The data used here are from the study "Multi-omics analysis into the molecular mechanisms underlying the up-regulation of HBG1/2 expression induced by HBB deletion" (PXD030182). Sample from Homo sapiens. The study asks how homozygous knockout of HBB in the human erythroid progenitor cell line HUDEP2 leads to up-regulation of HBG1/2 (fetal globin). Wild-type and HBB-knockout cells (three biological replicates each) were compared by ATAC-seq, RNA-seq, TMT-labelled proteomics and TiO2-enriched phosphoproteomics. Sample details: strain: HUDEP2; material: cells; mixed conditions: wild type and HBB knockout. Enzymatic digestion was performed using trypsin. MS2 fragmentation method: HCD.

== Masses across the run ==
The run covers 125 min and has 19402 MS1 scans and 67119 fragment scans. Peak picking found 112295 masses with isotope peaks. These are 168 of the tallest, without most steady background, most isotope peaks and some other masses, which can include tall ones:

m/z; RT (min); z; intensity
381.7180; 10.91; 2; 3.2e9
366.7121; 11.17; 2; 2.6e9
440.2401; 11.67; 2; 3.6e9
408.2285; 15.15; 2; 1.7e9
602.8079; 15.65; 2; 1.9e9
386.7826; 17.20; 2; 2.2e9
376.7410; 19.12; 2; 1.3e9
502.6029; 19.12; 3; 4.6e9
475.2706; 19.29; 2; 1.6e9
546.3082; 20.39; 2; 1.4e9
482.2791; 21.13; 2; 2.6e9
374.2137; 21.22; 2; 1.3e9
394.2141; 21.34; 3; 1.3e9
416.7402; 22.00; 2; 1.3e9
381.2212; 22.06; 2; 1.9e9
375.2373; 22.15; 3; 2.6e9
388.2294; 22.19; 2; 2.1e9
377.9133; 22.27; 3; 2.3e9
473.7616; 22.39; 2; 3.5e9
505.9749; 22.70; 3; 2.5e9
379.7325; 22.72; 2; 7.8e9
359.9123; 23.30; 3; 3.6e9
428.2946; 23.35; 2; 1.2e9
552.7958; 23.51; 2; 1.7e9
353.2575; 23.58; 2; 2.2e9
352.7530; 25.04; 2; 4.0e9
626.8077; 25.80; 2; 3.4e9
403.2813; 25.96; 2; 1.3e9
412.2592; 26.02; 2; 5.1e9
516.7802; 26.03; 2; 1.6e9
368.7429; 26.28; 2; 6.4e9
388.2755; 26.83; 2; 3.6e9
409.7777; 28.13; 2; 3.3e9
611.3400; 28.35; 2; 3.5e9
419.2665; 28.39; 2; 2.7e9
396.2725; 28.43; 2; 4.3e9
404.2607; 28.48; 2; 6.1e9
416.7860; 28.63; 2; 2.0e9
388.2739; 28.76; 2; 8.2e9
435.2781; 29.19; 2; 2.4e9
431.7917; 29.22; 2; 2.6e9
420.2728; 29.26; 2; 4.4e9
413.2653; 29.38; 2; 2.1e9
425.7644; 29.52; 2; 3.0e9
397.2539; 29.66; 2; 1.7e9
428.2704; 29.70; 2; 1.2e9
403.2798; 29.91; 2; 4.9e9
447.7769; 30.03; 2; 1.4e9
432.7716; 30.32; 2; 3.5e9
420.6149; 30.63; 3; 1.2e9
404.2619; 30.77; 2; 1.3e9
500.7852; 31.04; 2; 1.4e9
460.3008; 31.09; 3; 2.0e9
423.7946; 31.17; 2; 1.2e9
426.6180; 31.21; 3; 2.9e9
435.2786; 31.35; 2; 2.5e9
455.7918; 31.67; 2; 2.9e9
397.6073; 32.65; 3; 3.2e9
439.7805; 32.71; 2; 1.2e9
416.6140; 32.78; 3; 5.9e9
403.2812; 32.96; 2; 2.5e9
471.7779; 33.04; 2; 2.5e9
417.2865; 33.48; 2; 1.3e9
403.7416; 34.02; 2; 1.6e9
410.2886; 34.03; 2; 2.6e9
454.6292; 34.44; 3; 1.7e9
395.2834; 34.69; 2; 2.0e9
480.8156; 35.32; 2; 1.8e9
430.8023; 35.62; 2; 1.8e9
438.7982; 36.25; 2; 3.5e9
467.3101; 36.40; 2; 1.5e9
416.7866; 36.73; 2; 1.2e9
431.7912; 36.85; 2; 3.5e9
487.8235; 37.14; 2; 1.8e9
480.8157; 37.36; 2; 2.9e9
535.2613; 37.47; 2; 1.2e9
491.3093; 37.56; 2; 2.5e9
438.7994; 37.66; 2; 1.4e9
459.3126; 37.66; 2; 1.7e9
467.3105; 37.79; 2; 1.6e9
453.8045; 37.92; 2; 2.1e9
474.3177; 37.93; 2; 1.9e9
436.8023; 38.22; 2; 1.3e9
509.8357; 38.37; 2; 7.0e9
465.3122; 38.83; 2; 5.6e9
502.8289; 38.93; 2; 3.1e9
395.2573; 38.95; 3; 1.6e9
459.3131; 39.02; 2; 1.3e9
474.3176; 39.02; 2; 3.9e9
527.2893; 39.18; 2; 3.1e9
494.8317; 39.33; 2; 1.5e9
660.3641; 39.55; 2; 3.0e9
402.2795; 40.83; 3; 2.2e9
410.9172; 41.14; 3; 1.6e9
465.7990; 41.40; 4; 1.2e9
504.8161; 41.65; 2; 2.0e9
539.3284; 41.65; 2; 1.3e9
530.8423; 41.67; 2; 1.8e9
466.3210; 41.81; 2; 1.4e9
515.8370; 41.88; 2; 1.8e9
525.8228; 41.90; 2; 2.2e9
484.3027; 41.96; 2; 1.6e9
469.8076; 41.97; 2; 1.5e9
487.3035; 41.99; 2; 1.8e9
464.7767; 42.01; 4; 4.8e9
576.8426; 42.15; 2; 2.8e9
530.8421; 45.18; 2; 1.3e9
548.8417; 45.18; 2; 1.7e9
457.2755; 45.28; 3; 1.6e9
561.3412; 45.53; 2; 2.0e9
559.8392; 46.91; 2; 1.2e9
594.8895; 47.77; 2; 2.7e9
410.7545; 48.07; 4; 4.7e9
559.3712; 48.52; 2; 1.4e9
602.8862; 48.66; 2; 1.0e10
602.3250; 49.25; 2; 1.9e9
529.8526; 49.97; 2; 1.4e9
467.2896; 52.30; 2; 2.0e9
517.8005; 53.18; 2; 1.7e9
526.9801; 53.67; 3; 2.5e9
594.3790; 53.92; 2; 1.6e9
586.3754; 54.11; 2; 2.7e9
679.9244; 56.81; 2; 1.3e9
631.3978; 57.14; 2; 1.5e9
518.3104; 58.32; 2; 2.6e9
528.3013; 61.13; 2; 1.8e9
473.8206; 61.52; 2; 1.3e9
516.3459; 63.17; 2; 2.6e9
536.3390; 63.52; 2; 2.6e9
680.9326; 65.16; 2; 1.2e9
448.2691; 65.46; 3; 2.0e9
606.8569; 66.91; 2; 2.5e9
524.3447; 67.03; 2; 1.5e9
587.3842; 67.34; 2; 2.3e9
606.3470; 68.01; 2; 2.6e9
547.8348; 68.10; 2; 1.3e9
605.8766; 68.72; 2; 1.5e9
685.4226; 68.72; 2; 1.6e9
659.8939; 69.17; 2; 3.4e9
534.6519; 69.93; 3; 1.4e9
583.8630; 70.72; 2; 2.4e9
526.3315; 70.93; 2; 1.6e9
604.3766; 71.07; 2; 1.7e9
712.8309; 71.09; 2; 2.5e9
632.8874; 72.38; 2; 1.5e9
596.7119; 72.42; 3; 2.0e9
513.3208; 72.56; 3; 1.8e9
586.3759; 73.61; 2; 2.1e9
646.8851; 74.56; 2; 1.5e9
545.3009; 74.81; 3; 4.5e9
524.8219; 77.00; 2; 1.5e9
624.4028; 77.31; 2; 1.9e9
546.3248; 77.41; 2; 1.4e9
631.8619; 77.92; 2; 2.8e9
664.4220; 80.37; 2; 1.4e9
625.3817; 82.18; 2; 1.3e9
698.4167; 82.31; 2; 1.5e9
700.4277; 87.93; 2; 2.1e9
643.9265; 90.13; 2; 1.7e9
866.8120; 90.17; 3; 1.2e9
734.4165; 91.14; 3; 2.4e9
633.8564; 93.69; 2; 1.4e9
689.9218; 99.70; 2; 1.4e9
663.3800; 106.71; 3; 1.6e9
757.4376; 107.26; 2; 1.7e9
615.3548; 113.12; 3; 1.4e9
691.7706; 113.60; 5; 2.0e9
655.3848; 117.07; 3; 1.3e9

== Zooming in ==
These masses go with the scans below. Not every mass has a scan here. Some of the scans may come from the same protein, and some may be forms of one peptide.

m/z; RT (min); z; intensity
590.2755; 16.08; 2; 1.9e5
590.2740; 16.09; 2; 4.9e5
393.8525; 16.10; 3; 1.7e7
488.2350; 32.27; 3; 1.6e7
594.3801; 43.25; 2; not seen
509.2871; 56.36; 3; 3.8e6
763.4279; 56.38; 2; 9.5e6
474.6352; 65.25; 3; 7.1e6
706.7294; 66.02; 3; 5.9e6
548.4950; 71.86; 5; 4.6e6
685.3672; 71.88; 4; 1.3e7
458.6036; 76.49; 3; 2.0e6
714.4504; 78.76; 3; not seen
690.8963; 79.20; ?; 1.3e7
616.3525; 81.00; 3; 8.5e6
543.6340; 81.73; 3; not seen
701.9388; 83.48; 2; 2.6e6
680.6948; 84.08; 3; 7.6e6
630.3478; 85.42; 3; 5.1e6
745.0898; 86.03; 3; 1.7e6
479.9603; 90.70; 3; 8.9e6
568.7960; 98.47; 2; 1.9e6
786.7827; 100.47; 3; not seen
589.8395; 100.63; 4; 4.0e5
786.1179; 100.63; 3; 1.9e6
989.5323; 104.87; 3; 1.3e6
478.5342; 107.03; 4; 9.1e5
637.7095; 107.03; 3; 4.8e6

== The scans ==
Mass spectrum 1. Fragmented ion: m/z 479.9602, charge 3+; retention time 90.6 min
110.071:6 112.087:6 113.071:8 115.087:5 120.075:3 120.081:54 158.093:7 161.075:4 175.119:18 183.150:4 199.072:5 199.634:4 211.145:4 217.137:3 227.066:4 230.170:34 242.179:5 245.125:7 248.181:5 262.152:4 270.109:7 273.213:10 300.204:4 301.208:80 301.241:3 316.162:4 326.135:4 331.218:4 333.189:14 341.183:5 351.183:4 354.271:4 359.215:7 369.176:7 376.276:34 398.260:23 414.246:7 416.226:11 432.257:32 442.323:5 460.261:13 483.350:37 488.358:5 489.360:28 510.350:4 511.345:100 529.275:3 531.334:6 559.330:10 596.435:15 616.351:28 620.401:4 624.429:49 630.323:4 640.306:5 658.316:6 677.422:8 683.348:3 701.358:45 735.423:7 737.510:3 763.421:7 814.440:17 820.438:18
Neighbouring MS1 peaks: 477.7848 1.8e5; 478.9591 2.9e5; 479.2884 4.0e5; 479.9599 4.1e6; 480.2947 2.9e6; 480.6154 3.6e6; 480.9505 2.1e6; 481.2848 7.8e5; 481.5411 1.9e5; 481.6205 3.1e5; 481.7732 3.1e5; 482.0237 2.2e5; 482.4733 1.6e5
Fragment ions: -
Putative peptide: unknown

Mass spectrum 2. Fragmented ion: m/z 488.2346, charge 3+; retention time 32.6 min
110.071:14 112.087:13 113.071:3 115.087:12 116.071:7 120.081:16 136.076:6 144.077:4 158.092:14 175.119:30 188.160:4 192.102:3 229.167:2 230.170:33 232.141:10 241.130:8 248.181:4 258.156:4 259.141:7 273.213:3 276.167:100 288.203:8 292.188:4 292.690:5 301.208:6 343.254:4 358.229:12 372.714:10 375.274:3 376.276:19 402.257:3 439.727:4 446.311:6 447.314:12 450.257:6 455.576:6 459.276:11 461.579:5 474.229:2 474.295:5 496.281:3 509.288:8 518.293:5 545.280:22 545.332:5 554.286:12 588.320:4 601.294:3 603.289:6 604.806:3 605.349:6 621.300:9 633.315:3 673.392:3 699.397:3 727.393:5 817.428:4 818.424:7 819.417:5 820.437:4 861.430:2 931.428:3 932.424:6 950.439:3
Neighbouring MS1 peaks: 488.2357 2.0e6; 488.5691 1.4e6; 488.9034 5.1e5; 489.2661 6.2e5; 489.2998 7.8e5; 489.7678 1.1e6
Fragment ions: -
Putative peptide: unassigned

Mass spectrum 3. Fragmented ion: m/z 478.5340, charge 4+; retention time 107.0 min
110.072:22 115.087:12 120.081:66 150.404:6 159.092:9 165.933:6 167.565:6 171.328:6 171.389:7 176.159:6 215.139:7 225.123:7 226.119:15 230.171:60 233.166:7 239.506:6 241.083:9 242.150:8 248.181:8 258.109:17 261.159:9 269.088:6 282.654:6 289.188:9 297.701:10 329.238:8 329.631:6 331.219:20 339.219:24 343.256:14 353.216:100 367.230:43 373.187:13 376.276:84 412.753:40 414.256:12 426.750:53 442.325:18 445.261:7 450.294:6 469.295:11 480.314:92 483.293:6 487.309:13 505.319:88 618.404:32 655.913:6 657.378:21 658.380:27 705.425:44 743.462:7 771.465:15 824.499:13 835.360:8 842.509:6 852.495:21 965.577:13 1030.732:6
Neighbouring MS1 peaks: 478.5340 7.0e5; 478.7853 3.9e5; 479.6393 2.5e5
Fragment ions:
m/z 110.072: immonium H
m/z 120.081: immonium F
m/z 226.119: int. PQ
m/z 230.171: cleaved tag
m/z 233.166: int. FL-CO
m/z 242.150: int. LQ
m/z 258.109: int. QE
m/z 261.159: int. FL
m/z 289.188: b3++
m/z 353.216: b4++
m/z 367.230: b1
m/z 373.187: int. PQF
m/z 376.276: y1
m/z 426.750: b5++
m/z 480.314: b2
m/z 483.293: b6++
m/z 487.309: y2-H2O
m/z 505.319: y2
m/z 618.404: y3
m/z 705.425: b4
m/z 824.499: a5
m/z 852.495: b5
m/z 965.577: b6
Putative peptide: [+229.1629]-HIPQFLQEALEK[+229.1629]
Probability: 99%
Source protein: General transcription factor 3C polypeptide 4 (GTF3C4, Q9UKN8)

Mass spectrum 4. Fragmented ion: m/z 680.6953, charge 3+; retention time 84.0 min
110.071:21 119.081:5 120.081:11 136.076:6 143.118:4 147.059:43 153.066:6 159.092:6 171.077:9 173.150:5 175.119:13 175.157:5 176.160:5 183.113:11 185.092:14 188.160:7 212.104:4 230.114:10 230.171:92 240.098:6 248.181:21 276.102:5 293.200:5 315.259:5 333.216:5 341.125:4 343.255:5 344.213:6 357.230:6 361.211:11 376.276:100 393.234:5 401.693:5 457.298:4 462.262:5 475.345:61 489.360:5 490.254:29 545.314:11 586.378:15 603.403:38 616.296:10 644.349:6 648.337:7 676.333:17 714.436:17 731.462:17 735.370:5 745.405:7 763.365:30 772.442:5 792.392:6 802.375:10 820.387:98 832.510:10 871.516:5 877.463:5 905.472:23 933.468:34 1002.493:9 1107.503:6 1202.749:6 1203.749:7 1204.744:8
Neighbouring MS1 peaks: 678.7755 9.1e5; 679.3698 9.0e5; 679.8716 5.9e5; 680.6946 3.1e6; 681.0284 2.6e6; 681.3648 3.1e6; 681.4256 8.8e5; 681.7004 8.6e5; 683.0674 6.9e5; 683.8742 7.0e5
Fragment ions:
m/z 159.092: immonium W
m/z 212.104: int. TQ-H2O
m/z 230.114: int. TQ
m/z 230.171: cleaved tag
m/z 276.102: int. C[+71.0371]T
m/z 333.216: a1
m/z 361.211: b1
m/z 376.276: y1
m/z 462.262: a2
m/z 475.345: y2
m/z 490.254: b2
m/z 586.378: y3-NH3
m/z 603.403: y3
m/z 648.337: a3
m/z 676.333: b3
m/z 714.436: y4-NH3
m/z 731.462: y4
m/z 735.370: a4
m/z 763.365: b4
m/z 792.392: a5
m/z 802.375: b5-H2O
m/z 820.387: b5
m/z 832.510: y5
m/z 905.472: a6
m/z 933.468: b6
Putative peptide: [+229.1629]-MEWSGIC[+71.0371]TTQQVK[+229.1629]
Probability: 90%
Source protein: General transcription factor 3C polypeptide 4 (GTF3C4, Q9UKN8)

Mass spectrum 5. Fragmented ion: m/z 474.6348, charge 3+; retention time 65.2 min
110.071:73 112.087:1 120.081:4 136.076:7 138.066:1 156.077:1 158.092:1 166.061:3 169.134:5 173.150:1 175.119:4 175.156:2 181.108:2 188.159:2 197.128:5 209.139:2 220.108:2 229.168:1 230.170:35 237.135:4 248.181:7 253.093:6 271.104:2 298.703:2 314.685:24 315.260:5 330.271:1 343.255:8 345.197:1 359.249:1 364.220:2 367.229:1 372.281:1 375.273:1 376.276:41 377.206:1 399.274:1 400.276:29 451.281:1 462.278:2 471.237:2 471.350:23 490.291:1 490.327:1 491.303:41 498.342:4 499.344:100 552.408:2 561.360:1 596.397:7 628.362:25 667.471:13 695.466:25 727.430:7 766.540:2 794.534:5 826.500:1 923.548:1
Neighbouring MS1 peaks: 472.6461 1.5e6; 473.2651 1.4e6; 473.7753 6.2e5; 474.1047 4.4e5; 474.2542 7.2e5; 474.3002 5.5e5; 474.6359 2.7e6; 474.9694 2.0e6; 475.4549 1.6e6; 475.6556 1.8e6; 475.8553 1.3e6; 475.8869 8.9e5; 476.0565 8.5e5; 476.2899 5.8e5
Fragment ions:
m/z 110.071: immonium H
m/z 169.134: int. VP-CO
m/z 197.128: int. VP
m/z 209.139: int. VH-CO
m/z 230.170: cleaved tag
m/z 237.135: int. VH
m/z 253.093: int. HD
m/z 314.685: y3++
m/z 315.260: a1
m/z 343.255: b1
m/z 359.249: y1-NH3
m/z 364.220: y4++
m/z 372.281: a2
m/z 376.276: y1
m/z 400.276: b2
m/z 462.278: y6++
m/z 471.350: a3
m/z 491.303: y2
m/z 499.344: b3
m/z 596.397: b4
m/z 628.362: y3
m/z 667.471: a5
m/z 695.466: b5
m/z 727.430: y4
m/z 766.540: a6
m/z 794.534: b6
m/z 826.500: y5
m/z 923.548: y6
Putative peptide: [+229.1629]-LGVPVVHDK[+229.1629]
Probability: 99%
Source protein: Microtubule cross-linking factor 2 (MTCL2, O94964)

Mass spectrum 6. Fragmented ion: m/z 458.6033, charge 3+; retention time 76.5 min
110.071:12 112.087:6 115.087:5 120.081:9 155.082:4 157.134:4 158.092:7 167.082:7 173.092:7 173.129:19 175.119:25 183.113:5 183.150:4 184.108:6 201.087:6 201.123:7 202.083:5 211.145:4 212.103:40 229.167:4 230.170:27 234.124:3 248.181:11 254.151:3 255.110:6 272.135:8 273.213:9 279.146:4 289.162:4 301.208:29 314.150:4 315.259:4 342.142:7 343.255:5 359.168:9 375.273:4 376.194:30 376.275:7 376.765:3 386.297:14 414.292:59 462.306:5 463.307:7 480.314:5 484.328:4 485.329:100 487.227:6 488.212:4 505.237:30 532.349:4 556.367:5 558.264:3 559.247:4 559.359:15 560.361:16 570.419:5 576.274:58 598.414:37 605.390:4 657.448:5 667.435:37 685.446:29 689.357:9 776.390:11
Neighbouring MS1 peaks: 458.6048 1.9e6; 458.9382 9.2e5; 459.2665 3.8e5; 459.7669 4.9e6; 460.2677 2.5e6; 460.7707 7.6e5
Fragment ions:
m/z 112.087: immonium R-NH3
m/z 158.092: y1-NH3
m/z 173.092: int. AE-CO
m/z 173.129: int. LS-CO
m/z 175.119: y1
m/z 183.113: int. LS-H2O
m/z 201.087: int. AE
m/z 201.123: int. LS
m/z 202.083: int. SN
m/z 230.170: cleaved tag
m/z 272.135: y2-NH3
m/z 273.213: a1
m/z 289.162: y2
m/z 301.208: b1
m/z 359.168: y3-NH3
m/z 376.194: y3
m/z 386.297: a2
m/z 414.292: b2
m/z 485.329: b3
m/z 487.227: y4-H2O
m/z 488.212: y4-NH3
m/z 505.237: y4
m/z 558.264: y5-H2O
m/z 559.247: y5-NH3
m/z 570.419: a4
m/z 576.274: y5
m/z 598.414: b4
m/z 657.448: a5
m/z 667.435: b5-H2O
m/z 685.446: b5
m/z 689.357: y6
m/z 776.390: y7
Putative peptide: [+229.1629]-AIALSLAESNR
Probability: 99%
Source protein: Ubiquitin carboxyl-terminal hydrolase 25 (USP25, Q9UHP3)

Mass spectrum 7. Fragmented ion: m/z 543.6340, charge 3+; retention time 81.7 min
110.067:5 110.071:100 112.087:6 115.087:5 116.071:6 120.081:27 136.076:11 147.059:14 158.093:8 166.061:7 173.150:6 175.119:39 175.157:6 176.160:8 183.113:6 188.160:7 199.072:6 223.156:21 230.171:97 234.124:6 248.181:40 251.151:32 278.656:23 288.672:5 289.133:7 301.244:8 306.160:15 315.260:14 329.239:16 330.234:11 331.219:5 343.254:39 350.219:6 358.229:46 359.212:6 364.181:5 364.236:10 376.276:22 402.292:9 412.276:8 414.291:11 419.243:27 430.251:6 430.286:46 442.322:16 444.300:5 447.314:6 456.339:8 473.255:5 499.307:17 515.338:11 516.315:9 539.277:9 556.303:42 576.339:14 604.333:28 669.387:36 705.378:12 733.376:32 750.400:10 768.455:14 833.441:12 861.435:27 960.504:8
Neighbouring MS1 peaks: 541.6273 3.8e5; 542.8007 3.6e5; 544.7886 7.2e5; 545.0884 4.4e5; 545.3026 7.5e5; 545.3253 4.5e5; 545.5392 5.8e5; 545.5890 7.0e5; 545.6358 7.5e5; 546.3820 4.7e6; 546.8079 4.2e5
Fragment ions:
m/z 110.071: immonium H
m/z 112.087: immonium R-NH3
m/z 158.093: y1-NH3
m/z 175.119: y1
m/z 223.156: int. LH-CO
m/z 230.171: cleaved tag
m/z 251.151: int. LH
m/z 278.656: y4++
m/z 289.133: y2-NH3
m/z 306.160: y2
m/z 315.260: a1
m/z 343.254: b1
m/z 350.219: int. VLH
m/z 364.236: int. LHI
m/z 402.292: a2
m/z 412.276: b2-H2O
m/z 419.243: y3
m/z 430.286: b2
m/z 539.277: y4-NH3
m/z 556.303: y4
m/z 576.339: a3
m/z 604.333: b3
m/z 669.387: y5
m/z 705.378: a4
m/z 733.376: b4
m/z 768.455: y6
m/z 833.441: a5
m/z 861.435: b5
m/z 960.504: b6
Putative peptide: [+229.1629]-LSC[+71.0371]EQVLHIMR
Probability: 90%
Source protein: Serine/threonine-protein kinase SMG1 (SMG1, Q96Q15)

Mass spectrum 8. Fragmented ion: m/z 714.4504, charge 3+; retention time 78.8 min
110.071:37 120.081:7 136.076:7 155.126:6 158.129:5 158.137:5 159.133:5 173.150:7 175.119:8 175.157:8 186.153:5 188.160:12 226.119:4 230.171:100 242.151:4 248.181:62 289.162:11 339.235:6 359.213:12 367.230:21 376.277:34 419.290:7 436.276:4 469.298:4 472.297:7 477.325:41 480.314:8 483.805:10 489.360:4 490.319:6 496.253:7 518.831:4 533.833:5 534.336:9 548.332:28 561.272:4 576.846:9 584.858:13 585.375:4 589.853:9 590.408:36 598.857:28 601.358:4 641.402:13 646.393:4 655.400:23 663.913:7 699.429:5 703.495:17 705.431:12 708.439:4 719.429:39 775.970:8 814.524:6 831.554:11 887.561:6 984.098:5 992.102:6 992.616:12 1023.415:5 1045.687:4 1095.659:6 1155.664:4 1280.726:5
Fragment ions:
m/z 110.071: immonium H
m/z 230.171: cleaved tag
m/z 242.151: int. IQ
m/z 339.235: a1
m/z 367.230: b1
m/z 376.277: y1
m/z 419.290: b3++
m/z 477.325: y2
m/z 480.314: b2
m/z 548.332: b5++
m/z 589.853: b6-H2O++
m/z 590.408: y3
m/z 598.857: b6++
m/z 646.393: b7-H2O++
m/z 655.400: b7++
m/z 703.495: y4
m/z 708.439: precursor-NH3+++
m/z 719.429: b8++
m/z 775.970: b9++
m/z 814.524: y5-NH3
m/z 831.554: y5
m/z 887.561: y11++
m/z 1045.687: y7
m/z 1095.659: b5
Putative peptide: [+229.1629]-HLK[+229.1629]EETIQIITK[+229.1629] at M+1
Probability: 99%
Source protein: Ubiquitin carboxyl-terminal hydrolase 25 (USP25, Q9UHP3)

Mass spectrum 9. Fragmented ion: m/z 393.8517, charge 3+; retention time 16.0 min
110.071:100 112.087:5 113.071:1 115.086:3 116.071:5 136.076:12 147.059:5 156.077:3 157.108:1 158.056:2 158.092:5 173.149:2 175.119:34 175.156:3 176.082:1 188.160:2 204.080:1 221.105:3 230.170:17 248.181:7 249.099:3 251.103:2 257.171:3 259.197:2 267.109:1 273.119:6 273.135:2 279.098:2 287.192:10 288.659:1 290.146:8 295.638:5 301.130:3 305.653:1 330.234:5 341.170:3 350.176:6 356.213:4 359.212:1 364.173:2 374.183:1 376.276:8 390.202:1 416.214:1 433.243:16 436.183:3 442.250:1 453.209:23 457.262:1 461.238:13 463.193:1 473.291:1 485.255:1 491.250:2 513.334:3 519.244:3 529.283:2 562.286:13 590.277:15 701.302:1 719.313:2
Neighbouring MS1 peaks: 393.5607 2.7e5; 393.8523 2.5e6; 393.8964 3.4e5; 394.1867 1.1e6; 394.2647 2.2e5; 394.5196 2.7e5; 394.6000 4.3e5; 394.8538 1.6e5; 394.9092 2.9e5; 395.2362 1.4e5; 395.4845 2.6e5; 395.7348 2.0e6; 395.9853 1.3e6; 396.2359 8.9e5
Fragment ions:
m/z 110.071: immonium H
m/z 112.087: immonium R-NH3
m/z 136.076: immonium Y
m/z 157.108: y1-H2O
m/z 158.092: y1-NH3
m/z 175.119: y1
m/z 230.170: cleaved tag
m/z 249.099: int. EH-H2O
m/z 251.103: int. YD-CO
m/z 259.197: a1
m/z 267.109: int. EH
m/z 273.119: y2-NH3
m/z 273.135: int. HY-CO
m/z 279.098: int. YD
m/z 287.192: b1
m/z 290.146: y2
m/z 295.638: y4++
m/z 301.130: int. HY
m/z 364.173: b4++
m/z 433.243: a2
m/z 436.183: y3-NH3
m/z 453.209: y3
m/z 461.238: b2
m/z 562.286: a3
m/z 590.277: b3
m/z 701.302: y5-H2O
m/z 719.313: y5
Putative peptide: [+229.1629]-GC[+71.0371]EHYDR
Probability: 90%
Source protein: RING finger and CHY zinc finger domain-containing protein 1 (RCHY1, Q96PM5)

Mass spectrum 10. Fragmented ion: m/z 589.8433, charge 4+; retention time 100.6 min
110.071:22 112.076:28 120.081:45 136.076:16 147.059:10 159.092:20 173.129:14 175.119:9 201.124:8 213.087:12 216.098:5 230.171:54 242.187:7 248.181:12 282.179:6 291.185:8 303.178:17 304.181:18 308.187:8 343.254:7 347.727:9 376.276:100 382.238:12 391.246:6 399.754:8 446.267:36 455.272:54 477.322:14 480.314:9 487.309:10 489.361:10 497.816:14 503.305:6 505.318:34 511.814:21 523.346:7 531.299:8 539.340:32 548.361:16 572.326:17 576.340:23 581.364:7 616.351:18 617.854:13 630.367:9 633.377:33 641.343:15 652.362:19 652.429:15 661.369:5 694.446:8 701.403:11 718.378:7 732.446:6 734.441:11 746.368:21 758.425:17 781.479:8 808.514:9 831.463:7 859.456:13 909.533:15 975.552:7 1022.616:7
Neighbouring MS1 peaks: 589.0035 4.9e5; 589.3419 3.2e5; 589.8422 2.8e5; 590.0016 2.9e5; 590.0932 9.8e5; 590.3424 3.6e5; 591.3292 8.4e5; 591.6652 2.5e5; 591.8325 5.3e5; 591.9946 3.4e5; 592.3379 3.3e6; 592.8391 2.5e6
Fragment ions:
m/z 110.071: immonium H
m/z 173.129: int. LS-CO
m/z 201.124: int. LS
m/z 216.098: int. SQ
m/z 230.171: cleaved tag
m/z 282.179: b3-H2O++
m/z 291.185: b3++
m/z 308.187: y3-H2O++
m/z 343.254: b1
m/z 347.727: b4++
m/z 376.276: y1
m/z 382.238: b5-H2O++
m/z 391.246: b5++
m/z 446.267: b6-H2O++
m/z 455.272: b6++
m/z 480.314: b2
m/z 487.309: y2-H2O
m/z 503.305: b7-NH3++
m/z 505.318: y2
m/z 511.814: b7++
m/z 576.340: b8++
m/z 581.364: b3
m/z 616.351: y3-NH3
m/z 617.854: b9-H2O++
m/z 633.377: y3
m/z 661.369: b10-H2O++
m/z 694.446: b4
m/z 732.446: y4
m/z 781.479: b5
m/z 909.533: b6
m/z 1022.616: b7
Putative peptide: [+229.1629]-LHTLSQIETSIATVQEK[+229.1629]
Probability: 99%
Source protein: Serine/threonine-protein kinase SMG1 (SMG1, Q96Q15)

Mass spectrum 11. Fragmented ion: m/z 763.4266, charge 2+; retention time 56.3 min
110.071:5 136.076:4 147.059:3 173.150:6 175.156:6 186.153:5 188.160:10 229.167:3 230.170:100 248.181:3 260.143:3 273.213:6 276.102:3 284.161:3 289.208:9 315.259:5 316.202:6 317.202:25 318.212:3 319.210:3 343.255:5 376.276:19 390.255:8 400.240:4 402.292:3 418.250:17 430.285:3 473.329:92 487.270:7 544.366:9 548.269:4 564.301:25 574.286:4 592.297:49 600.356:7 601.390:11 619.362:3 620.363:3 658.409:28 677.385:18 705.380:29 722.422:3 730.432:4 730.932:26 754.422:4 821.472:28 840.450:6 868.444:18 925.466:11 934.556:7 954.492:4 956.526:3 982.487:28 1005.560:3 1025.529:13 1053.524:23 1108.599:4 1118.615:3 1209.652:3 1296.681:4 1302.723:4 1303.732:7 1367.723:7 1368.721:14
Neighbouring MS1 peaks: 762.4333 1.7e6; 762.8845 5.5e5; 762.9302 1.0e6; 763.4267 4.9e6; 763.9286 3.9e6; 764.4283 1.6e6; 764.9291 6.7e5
Fragment ions:
m/z 136.076: immonium Y
m/z 230.170: cleaved tag
m/z 276.102: int. TC[+71.0371]
m/z 289.208: a1
m/z 317.202: b1
m/z 376.276: y1
m/z 390.255: a2
m/z 400.240: b2-H2O
m/z 418.250: b2
m/z 473.329: y2
m/z 544.366: y3
m/z 564.301: a3
m/z 574.286: b3-H2O
m/z 592.297: b3
m/z 601.390: y4
m/z 658.409: y5
m/z 677.385: a4
m/z 705.380: b4
m/z 754.422: precursor-H2O++
m/z 821.472: y6
m/z 840.450: a5
m/z 868.444: b5
m/z 925.466: b6
m/z 934.556: y7
m/z 954.492: a7
m/z 982.487: b7
m/z 1025.529: a8
m/z 1053.524: b8
m/z 1108.599: y8
m/z 1209.652: y9
Putative peptide: [+229.1629]-STC[+71.0371]IYGGAPK[+229.1629]
Probability: 90%
Source protein: Probable ATP-dependent RNA helicase DDX5 (DDX5, P17844) (or a close relative)

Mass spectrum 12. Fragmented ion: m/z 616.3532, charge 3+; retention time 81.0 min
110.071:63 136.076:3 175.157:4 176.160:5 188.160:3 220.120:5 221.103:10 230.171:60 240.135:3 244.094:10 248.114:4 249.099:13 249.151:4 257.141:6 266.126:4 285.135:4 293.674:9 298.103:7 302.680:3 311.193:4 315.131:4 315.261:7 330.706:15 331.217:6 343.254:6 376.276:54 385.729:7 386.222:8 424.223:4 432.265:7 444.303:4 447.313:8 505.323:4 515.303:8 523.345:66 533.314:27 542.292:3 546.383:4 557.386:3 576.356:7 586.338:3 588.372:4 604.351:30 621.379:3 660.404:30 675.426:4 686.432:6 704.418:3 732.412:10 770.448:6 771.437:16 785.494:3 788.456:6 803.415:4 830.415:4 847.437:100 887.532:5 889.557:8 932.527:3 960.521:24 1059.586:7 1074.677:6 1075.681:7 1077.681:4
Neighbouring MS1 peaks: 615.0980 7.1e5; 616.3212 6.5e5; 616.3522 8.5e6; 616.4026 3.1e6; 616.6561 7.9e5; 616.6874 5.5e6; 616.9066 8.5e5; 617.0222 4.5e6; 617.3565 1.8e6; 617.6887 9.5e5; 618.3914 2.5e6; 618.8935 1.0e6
Fragment ions:
m/z 110.071: immonium H
m/z 230.171: cleaved tag
m/z 244.094: int. QD
m/z 257.141: int. HF-CO
m/z 266.126: int. QH
m/z 285.135: int. HF
m/z 315.131: int. AQD
m/z 330.706: y3++
m/z 331.217: b1
m/z 376.276: y1
m/z 386.222: y4-NH3++
m/z 432.265: b2
m/z 505.323: a3
m/z 515.303: b3-H2O
m/z 523.345: y2
m/z 533.314: b3
m/z 576.356: a4
m/z 586.338: b4-H2O
m/z 604.351: b4
m/z 660.404: y3
m/z 704.418: a5
m/z 732.412: b5
m/z 770.448: y4-H2O
m/z 771.437: y4-NH3
m/z 788.456: y4
m/z 830.415: b6-NH3
m/z 847.437: b6
m/z 887.532: y5
m/z 932.527: a7
m/z 960.521: b7
m/z 1059.586: b8
Putative peptide: [+229.1629]-TTTAQDLVQHFK[+229.1629]
Probability: 99%
Source protein: Serine/threonine-protein kinase SMG1 (SMG1, Q96Q15)
Looks chimeric with: [+229.1629]-ITLEVAK[+229.1629] (2+), giving b2 444.303, y2 447.313, y3 546.383, b3 557.386, y4 675.426, b4 686.432, b5 785.494, y6 889.557

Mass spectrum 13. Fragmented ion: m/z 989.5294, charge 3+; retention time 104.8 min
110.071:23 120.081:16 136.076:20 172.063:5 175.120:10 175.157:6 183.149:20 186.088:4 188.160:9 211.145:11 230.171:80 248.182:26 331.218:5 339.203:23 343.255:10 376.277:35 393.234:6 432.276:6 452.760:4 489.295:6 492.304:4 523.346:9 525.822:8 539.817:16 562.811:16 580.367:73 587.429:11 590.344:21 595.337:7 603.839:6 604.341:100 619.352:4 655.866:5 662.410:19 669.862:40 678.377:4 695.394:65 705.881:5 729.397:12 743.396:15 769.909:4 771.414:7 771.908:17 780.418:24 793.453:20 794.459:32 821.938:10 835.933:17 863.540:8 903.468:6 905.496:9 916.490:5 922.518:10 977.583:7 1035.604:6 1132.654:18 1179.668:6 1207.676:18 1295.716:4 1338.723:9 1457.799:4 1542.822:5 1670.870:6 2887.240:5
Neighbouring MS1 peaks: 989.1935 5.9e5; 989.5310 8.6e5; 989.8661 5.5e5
Fragment ions:
m/z 120.081: immonium F
m/z 136.076: immonium Y
m/z 183.149: int. PL-CO
m/z 186.088: int. GQ
m/z 211.145: int. PL
m/z 230.171: cleaved tag
m/z 339.203: int. PLQ
m/z 376.277: y1
m/z 432.276: b3++
m/z 489.295: b4++
m/z 523.346: y2
m/z 539.817: b5++
m/z 580.367: y3
m/z 587.429: b1
m/z 595.337: b6-H2O++
m/z 604.341: b6++
m/z 669.862: b7++
m/z 695.394: y4
m/z 743.396: b8++
m/z 771.908: b9++
m/z 794.459: y5
m/z 835.933: b10++
m/z 863.540: b3
m/z 905.496: y6-NH3
m/z 922.518: y6
m/z 977.583: b4
m/z 1035.604: y7
m/z 1132.654: y8
m/z 1207.676: b6
m/z 1295.716: y9
m/z 1338.723: b7
m/z 1670.870: b10
Putative peptide: [+229.1629]-K[+229.1629]FENTEMFGQYPLQVN[+0.9840]GFK[+229.1629] at M+1
Probability: 90%
Source protein: Ubiquitin carboxyl-terminal hydrolase 25 (USP25, Q9UHP3)

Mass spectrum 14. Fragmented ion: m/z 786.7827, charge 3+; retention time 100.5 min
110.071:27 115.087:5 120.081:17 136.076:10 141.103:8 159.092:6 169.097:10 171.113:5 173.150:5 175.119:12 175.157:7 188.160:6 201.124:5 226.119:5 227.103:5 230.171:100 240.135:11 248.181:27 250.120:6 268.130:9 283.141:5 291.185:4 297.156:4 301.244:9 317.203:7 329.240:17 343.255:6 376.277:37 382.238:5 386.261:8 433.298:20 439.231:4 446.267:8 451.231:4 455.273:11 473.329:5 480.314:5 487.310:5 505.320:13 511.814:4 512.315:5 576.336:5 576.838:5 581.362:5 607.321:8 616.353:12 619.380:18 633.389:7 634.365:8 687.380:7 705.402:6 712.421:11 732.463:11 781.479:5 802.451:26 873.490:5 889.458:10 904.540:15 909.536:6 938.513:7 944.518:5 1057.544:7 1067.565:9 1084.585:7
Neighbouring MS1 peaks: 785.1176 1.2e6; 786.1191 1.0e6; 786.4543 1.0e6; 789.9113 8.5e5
Fragment ions:
m/z 110.071: immonium H
m/z 230.171: cleaved tag
m/z 291.185: b3++
m/z 343.255: b1
m/z 376.277: y1
m/z 382.238: b5-H2O++
m/z 439.231: int. HTLS
m/z 446.267: b6-H2O++
m/z 455.273: b6++
m/z 480.314: b2
m/z 487.310: y2-H2O
m/z 505.320: y2
m/z 511.814: b7++
m/z 512.315: b7++ M+1
m/z 576.336: b8++
m/z 576.838: b8++ M+1
m/z 581.362: b3
m/z 616.353: y3-NH3
m/z 781.479: b5
m/z 904.540: y6
m/z 909.536: b6
Putative peptide: [+229.1629]-LHTLSQIETSIATVQEK[+229.1629] at M+2
Probability: 55%
Other candidates: [+229.1629]-LHTLSQIETSIATVQ[+0.9840]EK[+229.1629] at M+1 (30%)
Deamidation and a 13C precursor both add about 1 Da.
Source protein: Serine/threonine-protein kinase SMG1 (SMG1, Q96Q15)

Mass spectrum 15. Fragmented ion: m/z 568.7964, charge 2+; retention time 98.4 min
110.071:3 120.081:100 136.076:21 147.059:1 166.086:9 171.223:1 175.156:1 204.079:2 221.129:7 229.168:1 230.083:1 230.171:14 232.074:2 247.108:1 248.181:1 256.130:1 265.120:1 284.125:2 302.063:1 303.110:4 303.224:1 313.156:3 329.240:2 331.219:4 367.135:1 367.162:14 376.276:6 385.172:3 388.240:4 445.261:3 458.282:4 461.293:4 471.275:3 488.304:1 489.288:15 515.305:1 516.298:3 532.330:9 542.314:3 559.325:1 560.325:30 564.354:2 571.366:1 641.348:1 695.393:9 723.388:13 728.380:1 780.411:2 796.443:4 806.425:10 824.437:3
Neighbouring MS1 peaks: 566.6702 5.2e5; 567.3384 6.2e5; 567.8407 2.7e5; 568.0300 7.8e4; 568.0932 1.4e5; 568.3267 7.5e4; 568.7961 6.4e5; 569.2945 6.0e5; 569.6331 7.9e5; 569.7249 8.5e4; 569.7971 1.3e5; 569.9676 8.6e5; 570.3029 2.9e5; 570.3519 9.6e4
Fragment ions:
m/z 120.081: immonium F
m/z 136.076: immonium Y
m/z 166.086: y1
m/z 230.171: cleaved tag
m/z 247.108: int. YT-H2O
m/z 265.120: int. YT
m/z 303.224: a1
m/z 313.156: y2
m/z 331.219: b1
m/z 388.240: b2
m/z 461.293: a3
m/z 471.275: b3-H2O
m/z 489.288: b3
m/z 532.330: a4
m/z 542.314: b4-H2O
m/z 560.325: b4
m/z 695.393: a5
m/z 723.388: b5
m/z 796.443: a6
m/z 806.425: b6-H2O
m/z 824.437: b6
Putative peptide: [+229.1629]-TGTAYTFF
Probability: 99%
Source protein: Probable ATP-dependent RNA helicase DDX5 (DDX5, P17844)

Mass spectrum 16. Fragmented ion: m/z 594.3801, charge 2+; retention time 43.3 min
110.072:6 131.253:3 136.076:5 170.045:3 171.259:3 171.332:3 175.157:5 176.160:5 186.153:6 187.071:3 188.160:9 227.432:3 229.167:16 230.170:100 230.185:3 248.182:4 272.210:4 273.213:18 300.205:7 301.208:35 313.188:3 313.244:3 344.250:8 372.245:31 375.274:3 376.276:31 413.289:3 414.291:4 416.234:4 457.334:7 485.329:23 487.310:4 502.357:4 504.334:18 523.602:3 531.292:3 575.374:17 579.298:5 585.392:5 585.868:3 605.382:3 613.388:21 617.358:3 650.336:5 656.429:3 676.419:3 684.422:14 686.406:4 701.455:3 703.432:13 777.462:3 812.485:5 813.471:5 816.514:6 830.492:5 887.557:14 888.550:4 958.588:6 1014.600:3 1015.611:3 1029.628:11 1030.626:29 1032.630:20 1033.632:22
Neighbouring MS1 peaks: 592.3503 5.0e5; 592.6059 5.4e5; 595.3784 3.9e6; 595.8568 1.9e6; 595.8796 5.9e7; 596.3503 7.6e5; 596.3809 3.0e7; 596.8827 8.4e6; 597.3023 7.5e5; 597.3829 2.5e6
Fragment ions:
m/z 230.170: cleaved tag
m/z 273.213: a1
m/z 301.208: b1
m/z 313.188: int. ALQ
m/z 344.250: a2
m/z 372.245: b2
m/z 376.276: y1
m/z 457.334: a3
m/z 485.329: b3
m/z 487.310: y2-NH3
m/z 504.334: y2
m/z 575.374: y3
m/z 585.392: a4
m/z 585.868: precursor-NH3++
m/z 613.388: b4
m/z 656.429: a5
m/z 684.422: b5
m/z 686.406: y4-NH3
m/z 703.432: y4
m/z 812.485: b6
m/z 816.514: y5
m/z 887.557: y6
Putative peptide: [+229.1629]-AALQAQK[+229.1629]
Probability: 99%
Source protein: Serine/threonine-protein kinase SMG1 (SMG1, Q96Q15) (or a close relative)

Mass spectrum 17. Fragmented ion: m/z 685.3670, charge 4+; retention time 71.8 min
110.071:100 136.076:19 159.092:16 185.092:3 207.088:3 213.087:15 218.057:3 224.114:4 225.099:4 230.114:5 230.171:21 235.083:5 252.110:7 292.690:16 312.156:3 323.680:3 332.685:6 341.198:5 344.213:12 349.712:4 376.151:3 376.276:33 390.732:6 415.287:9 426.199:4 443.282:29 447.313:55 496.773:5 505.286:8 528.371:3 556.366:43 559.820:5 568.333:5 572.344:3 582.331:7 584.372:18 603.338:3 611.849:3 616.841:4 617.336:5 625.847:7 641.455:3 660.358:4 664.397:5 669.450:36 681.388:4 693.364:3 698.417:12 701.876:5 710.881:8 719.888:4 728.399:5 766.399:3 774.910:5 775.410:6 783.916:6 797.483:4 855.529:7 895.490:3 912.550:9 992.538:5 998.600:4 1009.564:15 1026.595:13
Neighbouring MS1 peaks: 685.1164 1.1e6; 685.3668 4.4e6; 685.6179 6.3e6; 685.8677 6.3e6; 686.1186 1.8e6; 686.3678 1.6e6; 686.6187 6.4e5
Fragment ions:
m/z 110.071: immonium H
m/z 136.076: immonium Y
m/z 159.092: immonium W
m/z 185.092: int. PD-CO
m/z 207.088: int. HS-H2O
m/z 213.087: int. PD
m/z 224.114: int. NH-CO
m/z 225.099: int. HS
m/z 230.114: int. TQ
m/z 230.171: cleaved tag
m/z 252.110: int. NH
m/z 292.690: y3++
m/z 312.156: int. PDV
m/z 341.198: y4-NH3++
m/z 344.213: b1
m/z 349.712: y4++
m/z 376.151: int. YPD
m/z 376.276: y1
m/z 390.732: y5-NH3++
m/z 415.287: a2
m/z 426.199: int. PDVN
m/z 443.282: b2
m/z 447.313: y2
m/z 496.773: y7-NH3++
m/z 505.286: y7++
m/z 528.371: a3
m/z 556.366: b3
m/z 582.331: b8++
m/z 584.372: y3
m/z 616.841: b9-H2O++
m/z 617.336: b9-NH3++
m/z 625.847: b9++
m/z 641.455: a4
m/z 660.358: b10-H2O++
m/z 669.450: b4
m/z 681.388: y4-NH3
m/z 698.417: y4
m/z 710.881: b11-H2O++
m/z 719.888: b11++
m/z 774.910: b12-H2O++
m/z 775.410: b12-NH3++
m/z 783.916: b12++
m/z 797.483: y5
m/z 855.529: b5
m/z 895.490: y6-NH3
m/z 912.550: b6
m/z 992.538: y7-NH3
m/z 998.600: a7
m/z 1009.564: y7
m/z 1026.595: b7
Putative peptide: [+229.1629]-NVIIWGNHSSTQYPDVNHAK[+229.1629]
Probability: 99%
Source protein: Malate dehydrogenase, cytoplasmic (MDH1, P40925)

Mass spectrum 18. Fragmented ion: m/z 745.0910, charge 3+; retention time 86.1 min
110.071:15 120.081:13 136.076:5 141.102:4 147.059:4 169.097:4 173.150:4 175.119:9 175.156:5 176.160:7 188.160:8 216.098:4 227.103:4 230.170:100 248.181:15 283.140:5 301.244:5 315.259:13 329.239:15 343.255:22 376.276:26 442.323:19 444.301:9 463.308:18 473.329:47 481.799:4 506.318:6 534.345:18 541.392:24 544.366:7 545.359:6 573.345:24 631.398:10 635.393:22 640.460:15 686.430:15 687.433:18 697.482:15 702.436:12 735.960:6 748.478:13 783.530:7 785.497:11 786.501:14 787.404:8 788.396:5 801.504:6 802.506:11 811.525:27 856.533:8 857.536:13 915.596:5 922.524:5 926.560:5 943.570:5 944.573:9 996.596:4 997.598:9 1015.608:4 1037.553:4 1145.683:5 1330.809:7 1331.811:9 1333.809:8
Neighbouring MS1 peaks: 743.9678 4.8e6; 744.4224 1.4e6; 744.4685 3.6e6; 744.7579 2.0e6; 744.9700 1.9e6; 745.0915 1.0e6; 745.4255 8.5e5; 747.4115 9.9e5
Fragment ions:
m/z 230.170: cleaved tag
m/z 283.140: int. NPA
m/z 301.244: a1
m/z 329.239: b1
m/z 376.276: y1
m/z 442.323: b2
m/z 463.308: y2
m/z 534.345: y3
m/z 541.392: b3
m/z 635.393: y4
m/z 640.460: b4
m/z 697.482: b5
m/z 748.478: y5
m/z 783.530: a6
m/z 787.404: y13-H2O++
m/z 811.525: b6
m/z 922.524: y6
m/z 1037.553: y7
Putative peptide: [+229.1629]-VIVVGNPANTN[+0.9840]C[+71.0371]LTASK[+229.1629] at M+2
Probability: 55%
Other candidates: [+229.1629]-VIVVGNPAN[+0.9840]TNC[+71.0371]LTASK[+229.1629] at M+2 (35%)
Source protein: Malate dehydrogenase, cytoplasmic (MDH1, P40925)

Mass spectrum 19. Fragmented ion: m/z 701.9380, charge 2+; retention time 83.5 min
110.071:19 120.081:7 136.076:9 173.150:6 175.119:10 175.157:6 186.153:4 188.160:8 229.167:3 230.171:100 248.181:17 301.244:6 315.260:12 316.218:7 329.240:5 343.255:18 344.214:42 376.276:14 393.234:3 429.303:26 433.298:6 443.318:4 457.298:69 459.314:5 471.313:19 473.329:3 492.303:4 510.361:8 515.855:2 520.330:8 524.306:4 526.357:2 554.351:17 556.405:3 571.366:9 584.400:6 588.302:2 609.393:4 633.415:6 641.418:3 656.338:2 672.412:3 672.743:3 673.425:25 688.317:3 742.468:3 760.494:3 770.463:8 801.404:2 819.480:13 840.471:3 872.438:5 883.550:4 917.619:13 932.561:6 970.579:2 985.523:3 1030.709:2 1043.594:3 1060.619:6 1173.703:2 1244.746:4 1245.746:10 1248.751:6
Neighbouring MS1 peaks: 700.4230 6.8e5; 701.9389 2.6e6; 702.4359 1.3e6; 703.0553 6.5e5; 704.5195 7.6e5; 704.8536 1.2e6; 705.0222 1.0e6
Fragment ions:
m/z 230.171: cleaved tag
m/z 315.260: a1
m/z 343.255: b1
m/z 376.276: y1
m/z 433.298: y2
m/z 443.318: a2
m/z 471.313: b2
m/z 520.330: y3
m/z 556.405: a3
m/z 584.400: b3
m/z 633.415: y4
m/z 641.418: b4
m/z 742.468: a5
m/z 770.463: b5
m/z 819.480: y6
m/z 883.550: b6
m/z 932.561: y7
m/z 970.579: b7
m/z 1043.594: y8-NH3
m/z 1060.619: y8
Putative peptide: [+229.1629]-LQIGELSGK[+229.1629]
Probability: 99%
Source protein: Microtubule cross-linking factor 2 (MTCL2, O94964)

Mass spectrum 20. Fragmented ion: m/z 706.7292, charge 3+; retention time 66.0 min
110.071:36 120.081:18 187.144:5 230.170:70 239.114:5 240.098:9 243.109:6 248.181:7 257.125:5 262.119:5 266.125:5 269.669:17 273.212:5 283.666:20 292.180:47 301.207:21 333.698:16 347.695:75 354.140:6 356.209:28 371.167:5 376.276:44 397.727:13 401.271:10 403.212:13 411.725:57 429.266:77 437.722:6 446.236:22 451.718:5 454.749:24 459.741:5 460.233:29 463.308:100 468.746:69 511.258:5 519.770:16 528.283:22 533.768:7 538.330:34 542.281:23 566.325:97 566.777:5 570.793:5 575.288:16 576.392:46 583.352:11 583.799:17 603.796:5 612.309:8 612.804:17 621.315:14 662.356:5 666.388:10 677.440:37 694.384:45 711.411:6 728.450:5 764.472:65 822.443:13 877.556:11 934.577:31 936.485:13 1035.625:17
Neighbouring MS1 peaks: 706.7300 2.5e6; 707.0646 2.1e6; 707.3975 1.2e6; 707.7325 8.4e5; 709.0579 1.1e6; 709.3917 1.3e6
Fragment ions:
m/z 110.071: immonium H
m/z 120.081: immonium F
m/z 230.170: cleaved tag
m/z 243.109: int. QN
m/z 257.125: int. QQ
m/z 262.119: int. NF
m/z 266.125: int. QH
m/z 273.212: a1
m/z 283.666: b3++
m/z 301.207: b1
m/z 347.695: b4++
m/z 371.167: int. QQN
m/z 376.276: y1
m/z 401.271: a2
m/z 403.212: b5-NH3++
m/z 411.725: b5++
m/z 429.266: b2
m/z 459.741: b6-H2O++
m/z 460.233: b6-NH3++
m/z 463.308: y2
m/z 468.746: b6++
m/z 533.768: b7-NH3++
m/z 538.330: a3
m/z 542.281: b7++
m/z 566.325: b3
m/z 576.392: y3
m/z 583.799: b8-H2O++
m/z 612.309: b9-H2O++
m/z 612.804: b9-NH3++
m/z 621.315: b9++
m/z 666.388: a4
m/z 677.440: y4
m/z 694.384: b4
m/z 764.472: y5
m/z 822.443: b5
m/z 877.556: y6
m/z 934.577: y7
m/z 936.485: b6
m/z 1035.625: y8
Putative peptide: [+229.1629]-AQHQQNFTGLSTLSK[+229.1629]
Probability: 99%
Source protein: Serine/threonine-protein kinase SMG1 (SMG1, Q96Q15)

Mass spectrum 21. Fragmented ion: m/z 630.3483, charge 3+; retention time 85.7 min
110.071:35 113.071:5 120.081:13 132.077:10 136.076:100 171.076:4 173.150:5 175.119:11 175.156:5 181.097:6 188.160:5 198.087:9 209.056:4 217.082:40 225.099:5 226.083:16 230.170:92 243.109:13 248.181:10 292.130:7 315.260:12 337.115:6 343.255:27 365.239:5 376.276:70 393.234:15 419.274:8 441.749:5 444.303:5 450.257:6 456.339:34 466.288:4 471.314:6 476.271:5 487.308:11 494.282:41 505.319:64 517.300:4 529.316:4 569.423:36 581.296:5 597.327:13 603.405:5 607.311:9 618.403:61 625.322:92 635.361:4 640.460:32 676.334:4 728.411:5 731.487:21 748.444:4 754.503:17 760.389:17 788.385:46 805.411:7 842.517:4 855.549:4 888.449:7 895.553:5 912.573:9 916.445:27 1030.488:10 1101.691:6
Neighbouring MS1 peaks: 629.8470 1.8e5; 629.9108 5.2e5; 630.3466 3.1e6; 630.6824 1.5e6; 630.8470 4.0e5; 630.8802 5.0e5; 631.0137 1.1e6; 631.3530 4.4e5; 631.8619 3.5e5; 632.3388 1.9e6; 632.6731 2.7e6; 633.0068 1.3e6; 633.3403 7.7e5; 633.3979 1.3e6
Fragment ions:
m/z 136.076: immonium Y
m/z 230.170: cleaved tag
m/z 243.109: int. QN
m/z 292.130: int. YQ
m/z 365.239: a1
m/z 376.276: y1
m/z 393.234: b1
m/z 466.288: a2
m/z 476.271: b2-H2O
m/z 487.308: y2-H2O
m/z 494.282: b2
m/z 505.319: y2
m/z 597.327: a3
m/z 607.311: b3-H2O
m/z 618.403: y3
m/z 625.322: b3
m/z 731.487: y4
m/z 760.389: a4
m/z 788.385: b4
m/z 842.517: y5-NH3
m/z 888.449: a5
m/z 916.445: b5
m/z 1030.488: b6
Putative peptide: [+229.1629]-YTMYQNQLLEK[+229.1629]
Probability: 99%
Source protein: Serine/threonine-protein kinase SMG1 (SMG1, Q96Q15)

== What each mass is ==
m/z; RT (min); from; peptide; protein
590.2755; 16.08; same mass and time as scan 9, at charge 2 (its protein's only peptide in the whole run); [+229.1629]-GC[+71.0371]EHYDR; RCHY1 (rests on one peptide)
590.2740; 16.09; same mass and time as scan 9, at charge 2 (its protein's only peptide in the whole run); [+229.1629]-GC[+71.0371]EHYDR; RCHY1 (rests on one peptide)
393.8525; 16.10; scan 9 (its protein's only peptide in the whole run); [+229.1629]-GC[+71.0371]EHYDR; RCHY1 (rests on one peptide)
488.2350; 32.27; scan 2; unknown; -
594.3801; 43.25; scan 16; [+229.1629]-AALQAQK[+229.1629]; SMG1 (or a close relative)
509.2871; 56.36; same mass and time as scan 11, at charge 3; [+229.1629]-STC[+71.0371]IYGGAPK[+229.1629]; DDX5 (or a close relative)
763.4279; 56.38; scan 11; [+229.1629]-STC[+71.0371]IYGGAPK[+229.1629]; DDX5 (or a close relative)
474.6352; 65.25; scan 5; [+229.1629]-LGVPVVHDK[+229.1629]; MTCL2
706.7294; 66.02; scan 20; [+229.1629]-AQHQQNFTGLSTLSK[+229.1629]; SMG1
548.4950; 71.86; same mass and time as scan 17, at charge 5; [+229.1629]-NVIIWGNHSSTQYPDVNHAK[+229.1629]; MDH1
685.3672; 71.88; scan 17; [+229.1629]-NVIIWGNHSSTQYPDVNHAK[+229.1629]; MDH1
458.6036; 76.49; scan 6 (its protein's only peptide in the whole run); [+229.1629]-AIALSLAESNR; USP25 (rests on one peptide)
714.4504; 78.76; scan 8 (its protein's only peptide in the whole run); [+229.1629]-HLK[+229.1629]EETIQIITK[+229.1629] at M+1; USP25 (rests on one peptide)
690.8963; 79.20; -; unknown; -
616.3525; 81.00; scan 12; [+229.1629]-TTTAQDLVQHFK[+229.1629]; SMG1
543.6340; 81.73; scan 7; [+229.1629]-LSC[+71.0371]EQVLHIMR; SMG1
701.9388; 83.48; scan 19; [+229.1629]-LQIGELSGK[+229.1629]; MTCL2
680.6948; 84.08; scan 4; [+229.1629]-MEWSGIC[+71.0371]TTQQVK[+229.1629]; GTF3C4
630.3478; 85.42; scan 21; [+229.1629]-YTMYQNQLLEK[+229.1629]; SMG1
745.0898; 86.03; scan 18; [+229.1629]-VIVVGNPANTN[+0.9840]C[+71.0371]LTASK[+229.1629] at M+2 (uncertain); MDH1
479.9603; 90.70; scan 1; unknown; -
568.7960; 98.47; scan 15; [+229.1629]-TGTAYTFF; DDX5
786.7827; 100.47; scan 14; [+229.1629]-LHTLSQIETSIATVQEK[+229.1629] at M+2 (uncertain); SMG1
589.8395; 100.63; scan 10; [+229.1629]-LHTLSQIETSIATVQEK[+229.1629]; SMG1
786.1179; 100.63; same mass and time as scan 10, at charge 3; [+229.1629]-LHTLSQIETSIATVQEK[+229.1629]; SMG1
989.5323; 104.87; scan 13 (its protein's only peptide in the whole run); [+229.1629]-K[+229.1629]FENTEMFGQYPLQVN[+0.9840]GFK[+229.1629] at M+1; USP25 (rests on one peptide)
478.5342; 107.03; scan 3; [+229.1629]-HIPQFLQEALEK[+229.1629]; GTF3C4
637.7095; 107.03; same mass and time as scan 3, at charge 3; [+229.1629]-HIPQFLQEALEK[+229.1629]; GTF3C4

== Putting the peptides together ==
- Scans 3 and 4: 2 peptides of General transcription factor 3C polypeptide 4 (GTF3C4, Q9UKN8). These scans cover residues 251-263 and 552-563 of its 822 residues.
- Scans 5 and 19: 2 peptides of Microtubule cross-linking factor 2 (MTCL2, O94964). These scans cover residues 578-586 and 1262-1270 of its 1661 residues.
- Scans 6, 8 and 13: 3 peptides of Ubiquitin carboxyl-terminal hydrolase 25 (USP25, Q9UHP3). These scans cover residues 105-115, 313-331 and 752-763 of its 1055 residues.
- Scans 7, 10, 12, 14, 16, 20 and 21: 6 peptides of Serine/threonine-protein kinase SMG1 (SMG1, Q96Q15). These scans cover residues 1399-1409, 1456-1467, 1549-1563, 2226-2232, 2394-2404 and 3233-3249 of its 3661 residues. 1 of the peptides could also come from a close relative.
- Scans 11 and 15: 2 peptides of Probable ATP-dependent RNA helicase DDX5 (DDX5, P17844). These scans cover residues 198-207 and 438-445 of its 614 residues. 1 of the peptides could also come from a close relative.
- Scans 17 and 18: 2 peptides of Malate dehydrogenase, cytoplasmic (MDH1, P40925). These scans cover residues 126-142 and 180-199 of its 334 residues.